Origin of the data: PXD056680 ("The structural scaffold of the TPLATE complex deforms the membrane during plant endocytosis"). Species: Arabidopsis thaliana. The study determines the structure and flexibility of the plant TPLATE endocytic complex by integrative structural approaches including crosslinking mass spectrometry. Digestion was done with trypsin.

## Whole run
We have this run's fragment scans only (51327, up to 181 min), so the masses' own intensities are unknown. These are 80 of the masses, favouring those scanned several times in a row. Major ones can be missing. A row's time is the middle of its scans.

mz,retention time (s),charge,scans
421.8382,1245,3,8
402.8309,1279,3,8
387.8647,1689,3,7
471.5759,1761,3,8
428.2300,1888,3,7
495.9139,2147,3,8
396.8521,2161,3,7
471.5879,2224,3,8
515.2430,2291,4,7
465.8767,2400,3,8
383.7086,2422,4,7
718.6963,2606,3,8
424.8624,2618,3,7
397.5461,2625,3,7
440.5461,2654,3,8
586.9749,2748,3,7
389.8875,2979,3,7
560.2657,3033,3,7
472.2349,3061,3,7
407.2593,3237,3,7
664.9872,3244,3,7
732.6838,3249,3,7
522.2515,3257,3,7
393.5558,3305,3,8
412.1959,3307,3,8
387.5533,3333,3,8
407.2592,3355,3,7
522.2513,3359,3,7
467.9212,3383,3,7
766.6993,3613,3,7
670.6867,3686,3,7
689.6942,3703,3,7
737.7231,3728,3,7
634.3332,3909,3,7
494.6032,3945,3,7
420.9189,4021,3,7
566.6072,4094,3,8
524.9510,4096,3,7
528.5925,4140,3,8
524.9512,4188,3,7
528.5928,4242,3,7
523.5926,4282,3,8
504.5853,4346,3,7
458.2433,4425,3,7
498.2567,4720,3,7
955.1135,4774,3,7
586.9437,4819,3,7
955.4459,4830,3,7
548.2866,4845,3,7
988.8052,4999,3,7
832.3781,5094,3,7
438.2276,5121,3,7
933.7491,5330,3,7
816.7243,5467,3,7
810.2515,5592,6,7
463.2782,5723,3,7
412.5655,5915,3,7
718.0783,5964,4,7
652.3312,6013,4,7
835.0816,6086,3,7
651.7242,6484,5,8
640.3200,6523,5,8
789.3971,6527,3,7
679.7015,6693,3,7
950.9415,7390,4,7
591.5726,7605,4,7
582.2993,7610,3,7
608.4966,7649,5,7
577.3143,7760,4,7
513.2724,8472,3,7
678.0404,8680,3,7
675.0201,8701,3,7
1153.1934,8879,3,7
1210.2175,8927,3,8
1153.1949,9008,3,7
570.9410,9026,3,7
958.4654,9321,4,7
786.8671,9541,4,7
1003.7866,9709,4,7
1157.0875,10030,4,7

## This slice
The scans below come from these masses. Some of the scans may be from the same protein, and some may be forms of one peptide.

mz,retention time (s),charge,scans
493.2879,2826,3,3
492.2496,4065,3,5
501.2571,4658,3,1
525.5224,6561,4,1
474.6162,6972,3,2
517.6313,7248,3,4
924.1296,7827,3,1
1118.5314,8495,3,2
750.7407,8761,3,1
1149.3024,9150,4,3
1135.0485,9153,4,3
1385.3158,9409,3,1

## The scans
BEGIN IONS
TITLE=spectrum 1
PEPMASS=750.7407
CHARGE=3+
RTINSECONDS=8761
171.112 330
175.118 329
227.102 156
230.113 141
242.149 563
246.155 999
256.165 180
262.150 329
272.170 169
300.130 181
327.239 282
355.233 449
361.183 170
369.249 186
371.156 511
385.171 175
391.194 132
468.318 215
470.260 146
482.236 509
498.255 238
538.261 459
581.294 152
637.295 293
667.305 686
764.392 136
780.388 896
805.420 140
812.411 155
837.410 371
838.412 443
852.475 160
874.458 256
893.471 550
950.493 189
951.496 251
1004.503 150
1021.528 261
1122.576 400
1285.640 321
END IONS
Top hit: VAAILPESALYTQLLEFESR
ID confidence: confident
Assignments: y1 (175.118) | y2 (262.150) | y3 (391.194) | y4 (538.261) | y5 (667.305) | y6 (780.388) | y7 (893.471) | y8 (1021.528) | y9 (1122.576) | y10 (1285.640) | b2 (171.112) | b3 (242.149) | b4 (355.233) | b5 (468.318) | b9 (852.475) | y8-NH3 (1004.503) | a4 (327.239) | int. PE (227.102) | int. TQ (230.113) | int. AAI (256.165) | int. AAIL (369.249) | int. PESA (385.171) | int. PESAL (498.255)

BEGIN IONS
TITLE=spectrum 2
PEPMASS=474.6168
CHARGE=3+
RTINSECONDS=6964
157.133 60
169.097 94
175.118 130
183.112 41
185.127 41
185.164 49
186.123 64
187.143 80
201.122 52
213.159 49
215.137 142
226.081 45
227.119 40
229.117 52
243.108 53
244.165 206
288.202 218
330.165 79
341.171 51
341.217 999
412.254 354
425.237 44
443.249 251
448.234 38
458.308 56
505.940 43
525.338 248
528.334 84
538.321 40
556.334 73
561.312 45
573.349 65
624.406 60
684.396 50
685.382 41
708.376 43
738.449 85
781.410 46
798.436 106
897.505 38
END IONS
Top hit: LTLDIQNVIAPPK
ID confidence: confident
Assignments: y2 (244.165) | y3 (341.217) | y4 (412.254) | y5 (525.338) | y6 (624.406) | y7 (738.449) | b2 (215.137) | b4 (443.249) | b5 (556.334) | b6 (684.396) | b7 (798.436) | b8 (897.505) | b4-H2O (425.237) | b5-H2O (538.321) | b7-NH3 (781.410) | a2 (187.143) | a5 (528.334) | int. IA-CO (157.133) | int. AP (169.097) | int. IA (185.127) | int. VI-CO (185.164) | int. LD-CO (201.122) | int. VI (213.159) | int. LD (229.117) | int. QN (243.108) | int. TLD (330.165)

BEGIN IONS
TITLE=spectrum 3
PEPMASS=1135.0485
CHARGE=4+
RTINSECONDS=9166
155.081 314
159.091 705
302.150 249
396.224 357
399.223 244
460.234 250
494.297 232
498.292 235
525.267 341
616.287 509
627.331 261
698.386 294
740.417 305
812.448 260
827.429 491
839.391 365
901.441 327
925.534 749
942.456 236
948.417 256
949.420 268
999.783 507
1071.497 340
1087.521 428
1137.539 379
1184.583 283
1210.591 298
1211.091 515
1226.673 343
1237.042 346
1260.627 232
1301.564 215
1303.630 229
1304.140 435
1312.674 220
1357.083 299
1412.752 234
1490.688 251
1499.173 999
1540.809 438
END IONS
Top hit: GKPTSLVELPFGWQPGIQEGAADWDEDWDKLEDEGFTFVK
ID confidence: fairly confident
Assignments: y4 (494.297) | y6 (698.386) | y7 (827.429) | y8 (942.456) | y9 (1071.497) | y10 (1184.583) | y11 (1312.674) | y21++ (1237.042) | y22++ (1301.564) | y24+++ (948.417) | y26++ (1499.173) | y26+++ (999.783) | b8 (812.448) | b9 (925.534) | b12 (1226.673) | b13 (1412.752) | b14 (1540.809) | y23-NH3++ (1357.083) | int. PG (155.081) | int. PFG (302.150) | int. QPGI (396.224) | int. PTSL (399.223) | int. PTSLV (498.292) | int. PGIQE (525.267) | int. PFGWQ (616.287) | int. PTSLVE (627.331) | Imm-W (159.091)

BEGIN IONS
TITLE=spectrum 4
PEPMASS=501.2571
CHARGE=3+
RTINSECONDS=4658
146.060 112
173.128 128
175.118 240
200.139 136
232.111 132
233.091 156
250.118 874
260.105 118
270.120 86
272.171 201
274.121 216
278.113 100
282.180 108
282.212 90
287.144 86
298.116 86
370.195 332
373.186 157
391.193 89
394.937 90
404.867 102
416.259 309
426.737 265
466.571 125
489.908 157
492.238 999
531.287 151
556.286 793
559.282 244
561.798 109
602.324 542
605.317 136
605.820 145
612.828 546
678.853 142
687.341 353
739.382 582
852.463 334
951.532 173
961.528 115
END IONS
Top hit: NYLC[+57.0215]VLHADGALR
ID confidence: confident
Assignments: y1 (175.118) | y4 (416.259) | y5 (531.287) | y6 (602.324) | y7 (739.382) | y7++ (370.195) | y8 (852.463) | y8++ (426.737) | y9 (951.532) | y10++ (556.286) | y11++ (612.828) | b2 (278.113) | b3 (391.193) | b2-H2O (260.105) | b3-H2O (373.186) | a2 (250.118) | int. LC[+57.0215] (274.121)

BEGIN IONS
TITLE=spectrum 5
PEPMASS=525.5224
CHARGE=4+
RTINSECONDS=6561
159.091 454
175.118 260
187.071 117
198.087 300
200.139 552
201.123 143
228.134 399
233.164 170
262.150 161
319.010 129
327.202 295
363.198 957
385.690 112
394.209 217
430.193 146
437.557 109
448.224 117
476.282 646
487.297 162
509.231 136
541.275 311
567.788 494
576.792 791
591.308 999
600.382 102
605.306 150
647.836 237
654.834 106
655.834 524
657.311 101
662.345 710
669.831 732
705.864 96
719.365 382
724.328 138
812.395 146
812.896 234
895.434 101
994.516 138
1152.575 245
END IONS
Top hit: LFDERPHVSAWVADITSR
ID confidence: confident
Assignments: y1 (175.118) | y2 (262.150) | y3 (363.198) | y4 (476.282) | y5 (591.308) | y6 (662.345) | b7 (895.434) | b7++ (448.224) | b8 (994.516) | b9++ (541.275) | b10 (1152.575) | b10++ (576.792) | b11++ (669.831) | b12++ (719.365) | b14++ (812.395) | b10-H2O++ (567.788) | a2 (233.164) | int. AD (187.071) | Imm-W (159.091) | b14++ M+1 (812.896)

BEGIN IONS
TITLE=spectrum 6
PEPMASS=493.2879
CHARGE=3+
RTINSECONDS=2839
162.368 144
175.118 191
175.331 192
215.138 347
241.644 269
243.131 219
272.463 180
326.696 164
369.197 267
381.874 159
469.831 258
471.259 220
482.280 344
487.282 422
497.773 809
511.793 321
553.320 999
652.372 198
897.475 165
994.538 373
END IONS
Top hit: ELLKPSASVALH[+57.0215]R
ID confidence: fairly confident
Assignments: y1 (175.118) | y2 (369.197) | y3 (482.280) | y3++ (241.644) | y4 (553.320) | y5++ (326.696) | y9 (994.538) | y9++ (497.773) | b2 (243.131) | b12++ (652.372) | a2 (215.138) | p-H2O+++ (487.282)

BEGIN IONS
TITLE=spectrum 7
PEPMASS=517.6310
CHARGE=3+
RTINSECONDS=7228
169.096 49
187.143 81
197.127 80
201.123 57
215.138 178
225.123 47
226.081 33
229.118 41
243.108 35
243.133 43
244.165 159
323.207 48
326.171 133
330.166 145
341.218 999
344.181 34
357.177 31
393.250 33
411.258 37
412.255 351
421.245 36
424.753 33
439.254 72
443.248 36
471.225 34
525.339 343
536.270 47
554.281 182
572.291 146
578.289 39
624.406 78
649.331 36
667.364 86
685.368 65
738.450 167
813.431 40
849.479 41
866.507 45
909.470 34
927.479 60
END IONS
Compared with scan 2, the neutral mass is about 129.04 Da heavier. Recurring here: that scan's y2, y3, y4, y5, y6 and y7. Shifted by that mass: that scan's b2 to 344.181 (b3 here), b4 to 572.291 (b5 here), b5 to 685.368 (b6 here), b6 to 813.431 (b7 here), b7 to 927.479 (b8 here).
Top hit: ELTLDIQNVIAPPK
ID confidence: confident
Assignments: y2 (244.165) | y3 (341.218) | y4 (412.255) | y5 (525.339) | y6 (624.406) | y7 (738.450) | y8 (866.507) | b2 (243.133) | b3 (344.181) | b5 (572.291) | b6 (685.368) | b7 (813.431) | b8 (927.479) | y3-H2O (323.207) | y8-NH3 (849.479) | b2-H2O (225.123) | b3-H2O (326.171) | b4-H2O (439.254) | b5-H2O (554.281) | b6-H2O (667.364) | b8-H2O (909.470) | a2 (215.138) | int. AP (169.096) | int. LD-CO (201.123) | int. LD (229.118) | int. QN (243.108) | int. TLD (330.166) | int. DIQ (357.177) | int. LTLD (443.248)

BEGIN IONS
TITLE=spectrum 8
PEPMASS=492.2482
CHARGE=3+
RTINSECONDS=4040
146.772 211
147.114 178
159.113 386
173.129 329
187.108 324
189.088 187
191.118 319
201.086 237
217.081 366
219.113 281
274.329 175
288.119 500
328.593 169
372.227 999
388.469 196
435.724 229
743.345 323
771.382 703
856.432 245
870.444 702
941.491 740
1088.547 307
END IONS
Top hit: VSEAFAVDFHPGAK
ID confidence: confident
Assignments: y1 (147.114) | y4 (372.227) | y7 (771.382) | y8 (870.444) | y8++ (435.724) | y9 (941.491) | y10 (1088.547) | b2 (187.108) | a2 (159.113) | int. SE-CO (189.088) | int. AF-CO (191.118) | int. EA (201.086) | int. SE (217.081) | int. AF (219.113) | int. SEA (288.119)

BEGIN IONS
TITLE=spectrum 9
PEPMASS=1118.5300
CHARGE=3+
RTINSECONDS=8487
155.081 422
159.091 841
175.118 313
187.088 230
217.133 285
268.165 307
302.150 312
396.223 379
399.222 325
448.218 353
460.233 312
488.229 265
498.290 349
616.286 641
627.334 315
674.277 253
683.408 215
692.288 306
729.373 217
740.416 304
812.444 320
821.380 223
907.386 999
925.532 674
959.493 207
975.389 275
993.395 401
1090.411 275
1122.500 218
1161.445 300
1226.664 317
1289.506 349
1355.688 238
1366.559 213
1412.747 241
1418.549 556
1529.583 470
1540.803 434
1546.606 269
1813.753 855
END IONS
Top hit: GKPTSLVELPFGWQPGIQEGAAD[-18.0106]WDEDWDK
ID confidence: doubtful
Not ruled out: GKPTSLVELPFGWQPGIQEGAADWD[-18.0106]EDWDK (doubtful)
These differ only in where the modification sits.
Assignments for the first candidate: y3 (448.218) | y5 (692.288) | y7 (993.395) | y8 (1090.411) | y9 (1161.445) | y11 (1289.506) | y12 (1418.549) | y13 (1546.606) | y16 (1813.753) | y16++ (907.386) | b7 (683.408) | b8 (812.444) | b9 (925.532) | b13 (1412.747) | b14 (1540.803) | y5-H2O (674.277) | y7-H2O (975.389) | y13-NH3 (1529.583) | int. PG (155.081) | int. PGI (268.165) | int. PFG (302.150) | int. QPGI (396.223) | int. PTSL (399.222) | int. PFGW (488.229) | int. PTSLV (498.290) | int. PFGWQ (616.286) | int. PTSLVE (627.334) | Imm-W (159.091)

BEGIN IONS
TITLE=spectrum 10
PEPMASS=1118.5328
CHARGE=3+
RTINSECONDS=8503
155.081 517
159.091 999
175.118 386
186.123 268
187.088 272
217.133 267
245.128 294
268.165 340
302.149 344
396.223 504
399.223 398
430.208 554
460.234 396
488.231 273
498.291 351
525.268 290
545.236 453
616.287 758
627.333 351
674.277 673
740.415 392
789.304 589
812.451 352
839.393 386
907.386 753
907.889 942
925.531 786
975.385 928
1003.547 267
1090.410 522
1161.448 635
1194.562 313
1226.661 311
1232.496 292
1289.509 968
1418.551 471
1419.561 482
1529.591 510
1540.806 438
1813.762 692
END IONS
Against scan 3, this peptide measures about 1183.59 Da lighter. Recurring here: scan 3's b8, b9 and b14. Shifted by that mass, divided by the ion's charge: that scan's y26++ to 907.386 (y16++ here).
Top hit: GKPTSLVELPFGWQPGIQEGAADWDEDWD[-18.0106]K
ID confidence: fairly confident
Assignments: y3 (430.208) | y4 (545.236) | y5 (674.277) | y6 (789.304) | y7 (975.385) | y8 (1090.410) | y9 (1161.448) | y10 (1232.496) | y11 (1289.509) | y12 (1418.551) | y16 (1813.762) | y16++ (907.386) | b2 (186.123) | b8 (812.451) | b9 (925.531) | b14 (1540.806) | y13-NH3 (1529.591) | int. PG (155.081) | int. PF-CO (217.133) | int. PF (245.128) | int. PGI (268.165) | int. PFG (302.149) | int. QPGI (396.223) | int. PTSL (399.223) | int. PFGW (488.231) | int. PTSLV (498.291) | int. PGIQE (525.268) | int. PFGWQ (616.287) | int. PTSLVE (627.333) | Imm-W (159.091) | y16++ M+1 (907.889) | y12 M+1 (1419.561)

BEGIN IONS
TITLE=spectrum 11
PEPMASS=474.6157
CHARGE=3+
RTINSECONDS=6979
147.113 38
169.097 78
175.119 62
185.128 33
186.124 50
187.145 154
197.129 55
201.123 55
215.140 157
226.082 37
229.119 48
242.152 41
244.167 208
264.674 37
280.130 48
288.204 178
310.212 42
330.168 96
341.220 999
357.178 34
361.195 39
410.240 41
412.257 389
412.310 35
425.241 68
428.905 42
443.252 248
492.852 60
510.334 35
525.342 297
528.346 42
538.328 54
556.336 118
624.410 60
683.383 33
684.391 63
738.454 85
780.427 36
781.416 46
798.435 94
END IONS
Same precursor as scan 2 and at about the same time. Recurring here: scan 2's b6, b7, y2, y3, y4, y5, y6 and y7.
Top hit: LTLDIQNVIAPPK
ID confidence: confident
Assignments: y1 (147.113) | y2 (244.167) | y3 (341.220) | y4 (412.257) | y5 (525.342) | y6 (624.410) | y7 (738.454) | b2 (215.140) | b4 (443.252) | b5 (556.336) | b6 (684.391) | b7 (798.435) | b2-H2O (197.129) | b3-H2O (310.212) | b4-H2O (425.241) | b5-H2O (538.328) | b7-H2O (780.427) | b7-NH3 (781.416) | a2 (187.145) | int. AP (169.097) | int. IA (185.128) | int. LD-CO (201.123) | int. LD (229.119) | int. IQ (242.152) | int. TLD (330.168) | int. DIQ (357.178)

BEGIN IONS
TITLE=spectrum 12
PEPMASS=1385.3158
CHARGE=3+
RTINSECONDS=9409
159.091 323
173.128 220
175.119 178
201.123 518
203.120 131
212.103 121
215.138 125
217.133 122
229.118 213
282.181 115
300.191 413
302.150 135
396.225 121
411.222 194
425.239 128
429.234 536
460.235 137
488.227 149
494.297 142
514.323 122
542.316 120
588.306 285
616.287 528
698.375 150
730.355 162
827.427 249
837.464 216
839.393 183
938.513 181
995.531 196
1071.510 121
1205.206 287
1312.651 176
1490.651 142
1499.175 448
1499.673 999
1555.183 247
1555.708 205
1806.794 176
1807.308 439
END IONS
Compared with scan 3, the neutral mass is about 383.24 Da lighter. The peaks in common include scan 3's y4, y6, y7, y9 and y26++.
Top hit: SLVELPFGWQPGIQEGAADWDEDWDKLEDEGFTFVK
ID confidence: fairly confident
Assignments: y4 (494.297) | y6 (698.375) | y7 (827.427) | y9 (1071.510) | y26++ (1499.175) | y31++ (1806.794) | b2 (201.123) | b3 (300.191) | b4 (429.234) | b5 (542.316) | y26-NH3++ (1490.651) | b3-H2O (282.181) | b4-H2O (411.222) | a2 (173.128) | a5 (514.323) | int. VE (229.118) | int. PFG (302.150) | int. QPGI (396.225) | int. PFGW (488.227) | int. PFGWQ (616.287) | Imm-W (159.091) | y26++ M+1 (1499.673) | y31++ M+1 (1807.308)

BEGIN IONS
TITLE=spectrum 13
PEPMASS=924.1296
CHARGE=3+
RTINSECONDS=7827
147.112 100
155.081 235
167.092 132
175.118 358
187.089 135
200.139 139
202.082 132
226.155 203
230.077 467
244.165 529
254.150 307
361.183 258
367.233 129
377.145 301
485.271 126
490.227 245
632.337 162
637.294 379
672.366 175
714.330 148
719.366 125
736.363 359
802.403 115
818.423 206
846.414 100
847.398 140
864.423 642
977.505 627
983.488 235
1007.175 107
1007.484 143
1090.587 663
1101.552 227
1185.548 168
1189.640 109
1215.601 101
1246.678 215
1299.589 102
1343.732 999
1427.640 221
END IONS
Top hit: KEQVFSTYSDNQPGVLIQVFEGER
ID confidence: confident
Assignments: y1 (175.118) | y3 (361.183) | y4 (490.227) | y5 (637.294) | y6 (736.363) | y7 (864.423) | y8 (977.505) | y9 (1090.587) | y10 (1189.640) | y11 (1246.678) | y12 (1343.732) | y12++ (672.366) | b4 (485.271) | b5 (632.337) | b6 (719.366) | b8 (983.488) | b10 (1185.548) | b11 (1299.589) | b12 (1427.640) | b12++ (714.330) | y7-H2O (846.414) | y7-NH3 (847.398) | b7-H2O (802.403) | int. PG (155.081) | int. DN-CO (202.082) | int. DN (230.077) | int. PGV (254.150) | int. PGVL (367.233)

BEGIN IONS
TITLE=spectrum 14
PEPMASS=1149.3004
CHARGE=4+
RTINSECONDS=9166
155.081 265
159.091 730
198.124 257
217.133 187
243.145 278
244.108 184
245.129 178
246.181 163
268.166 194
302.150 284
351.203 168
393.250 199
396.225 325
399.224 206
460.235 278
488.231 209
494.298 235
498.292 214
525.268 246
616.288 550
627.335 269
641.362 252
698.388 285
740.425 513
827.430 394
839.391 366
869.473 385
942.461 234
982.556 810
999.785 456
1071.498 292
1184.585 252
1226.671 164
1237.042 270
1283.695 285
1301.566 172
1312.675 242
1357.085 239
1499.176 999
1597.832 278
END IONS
Top hit: [+57.0215]-GKPTSLVELPFGWQPGIQEGAADWDEDWDKLEDEGFTFVK
ID confidence: doubtful
Not ruled out: GK[+57.0215]PTSLVELPFGWQPGIQEGAADWDEDWDKLEDEGFTFVK (doubtful)
These differ only in where the modification sits.
Assignments for the first candidate: y2 (246.181) | y3 (393.250) | y4 (494.298) | y6 (698.388) | y7 (827.430) | y8 (942.461) | y9 (1071.498) | y10 (1184.585) | y11 (1312.675) | y21++ (1237.042) | y22++ (1301.566) | y26++ (1499.176) | y26+++ (999.785) | b2 (243.145) | b6 (641.362) | b7 (740.425) | b8 (869.473) | b9 (982.556) | b11 (1226.671) | b12 (1283.695) | b14 (1597.832) | y23-NH3++ (1357.085) | int. PG (155.081) | int. PF-CO (217.133) | int. GW (244.108) | int. PF (245.129) | int. PGI (268.166) | int. PFG (302.150) | int. QPGI (396.225) | int. PTSL (399.224) | int. PFGW (488.231) | int. PTSLV (498.292) | int. PGIQE (525.268) | int. PFGWQ (616.288) | int. PTSLVE (627.335) | Imm-W (159.091)

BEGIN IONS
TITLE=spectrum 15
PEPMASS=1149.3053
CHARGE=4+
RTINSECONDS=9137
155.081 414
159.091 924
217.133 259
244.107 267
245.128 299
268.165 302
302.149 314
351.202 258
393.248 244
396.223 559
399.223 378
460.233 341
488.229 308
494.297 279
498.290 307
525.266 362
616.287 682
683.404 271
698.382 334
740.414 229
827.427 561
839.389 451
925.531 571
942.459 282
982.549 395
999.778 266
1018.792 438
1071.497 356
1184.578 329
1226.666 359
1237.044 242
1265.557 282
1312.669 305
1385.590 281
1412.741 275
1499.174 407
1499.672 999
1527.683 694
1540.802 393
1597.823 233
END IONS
Top hit: GKPTSLVELPFGWQPGIQEGAADWDE[+57.0215]DWDKLEDEGFTFVK
ID confidence: doubtful
Not ruled out: GKPTSLVELPFGWQPGIQEGAADWD[+57.0215]EDWDKLEDEGFTFVK (doubtful); GKPTSLVELPFGWQPGIQEGAAD[+57.0215]WDEDWDKLEDEGFTFVK (doubtful); GKPTSLVELPFGWQPGIQEGAADWDED[+57.0215]WDKLEDEGFTFVK (doubtful)
These differ only in where the modification sits.
Assignments for the first candidate: y3 (393.248) | y4 (494.297) | y6 (698.382) | y7 (827.427) | y8 (942.459) | y9 (1071.497) | y10 (1184.578) | y11 (1312.669) | y20++ (1237.044) | y21++ (1265.557) | y26++ (1527.683) | y26+++ (1018.792) | b7 (683.404) | b9 (925.531) | b12 (1226.666) | b13 (1412.741) | b14 (1540.802) | y23-NH3++ (1385.590) | int. PG (155.081) | int. PF-CO (217.133) | int. GW (244.107) | int. PF (245.128) | int. PGI (268.165) | int. PFG (302.149) | int. QPGI (396.223) | int. PTSL (399.223) | int. PFGW (488.229) | int. PTSLV (498.290) | int. PGIQE (525.266) | int. PFGWQ (616.287) | Imm-W (159.091)

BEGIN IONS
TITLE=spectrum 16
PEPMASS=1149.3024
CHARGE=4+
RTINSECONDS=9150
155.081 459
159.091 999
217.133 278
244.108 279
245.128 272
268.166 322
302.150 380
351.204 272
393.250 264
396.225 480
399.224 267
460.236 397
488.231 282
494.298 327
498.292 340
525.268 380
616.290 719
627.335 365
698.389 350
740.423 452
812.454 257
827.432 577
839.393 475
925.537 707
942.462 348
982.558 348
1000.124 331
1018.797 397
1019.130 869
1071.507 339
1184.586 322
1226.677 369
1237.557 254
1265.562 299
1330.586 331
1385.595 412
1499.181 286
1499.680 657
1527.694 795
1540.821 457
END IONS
Top hit: GKPTSLVELPFGWQPGIQEGAADWDE[+57.0215]DWDKLEDEGFTFVK
ID confidence: doubtful
Not ruled out: GKPTSLVELPFGWQPGIQEGAAD[+57.0215]WDEDWDKLEDEGFTFVK (doubtful); GKPTSLVELPFGWQPGIQEGAADWD[+57.0215]EDWDKLEDEGFTFVK (doubtful); GKPTSLVELPFGWQPGIQEGAADWDED[+57.0215]WDKLEDEGFTFVK (doubtful)
These differ only in where the modification sits.
Assignments for the first candidate: y3 (393.250) | y4 (494.298) | y6 (698.389) | y7 (827.432) | y8 (942.462) | y9 (1071.507) | y10 (1184.586) | y21++ (1265.562) | y26++ (1527.694) | y26+++ (1018.797) | b8 (812.454) | b9 (925.537) | b12 (1226.677) | b14 (1540.821) | y23-NH3++ (1385.595) | int. PG (155.081) | int. PF-CO (217.133) | int. GW (244.108) | int. PF (245.128) | int. PGI (268.166) | int. PFG (302.150) | int. QPGI (396.225) | int. PTSL (399.224) | int. PFGW (488.231) | int. PTSLV (498.292) | int. PGIQE (525.268) | int. PFGWQ (616.290) | int. PTSLVE (627.335) | Imm-W (159.091) | y26+++ M+1 (1019.130)

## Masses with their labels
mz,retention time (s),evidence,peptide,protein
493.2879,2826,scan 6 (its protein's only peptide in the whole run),ELLKPSASVALH[+57.0215]R,RPT3 (rests on one peptide)
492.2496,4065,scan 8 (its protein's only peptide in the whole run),VSEAFAVDFHPGAK,SAT3 (rests on one peptide)
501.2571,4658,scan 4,NYLC[+57.0215]VLHADGALR,NUP160
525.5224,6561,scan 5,LFDERPHVSAWVADITSR,GSTF6 (or a close relative)
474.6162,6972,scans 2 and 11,LTLDIQNVIAPPK,Calcium-binding EF hand family protein (A0A654ECX6)
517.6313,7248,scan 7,ELTLDIQNVIAPPK,Calcium-binding EF hand family protein (A0A654ECX6)
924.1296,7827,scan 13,KEQVFSTYSDNQPGVLIQVFEGER,HSP70-2
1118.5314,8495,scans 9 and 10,GKPTSLVELPFGWQPGIQEGAADWDEDWD[-18.0106]K,Calcium-binding EF hand family protein (A0A654ECX6)
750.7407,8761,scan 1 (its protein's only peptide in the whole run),VAAILPESALYTQLLEFESR,At5g14170 (rests on one peptide)
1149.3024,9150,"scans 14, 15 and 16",[+57.0215]-GKPTSLVELPFGWQPGIQEGAADWDEDWDKLEDEGFTFVK (only a guess),"Calcium-binding EF hand family protein (A0A654ECX6), if the peptide is right"
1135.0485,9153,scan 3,GKPTSLVELPFGWQPGIQEGAADWDEDWDKLEDEGFTFVK,Calcium-binding EF hand family protein (A0A654ECX6)
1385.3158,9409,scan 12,SLVELPFGWQPGIQEGAADWDEDWDKLEDEGFTFVK,Calcium-binding EF hand family protein (A0A654ECX6)

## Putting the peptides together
- Scans 2, 3, 7, 10, 11 and 12: 5 peptides of Calcium-binding EF hand family protein (AN1_LOCUS2300, A0A654ECX6). These scans cover residues 771-824 of its 1248 residues. Scans 9, 14, 15 and 16 may belong here too.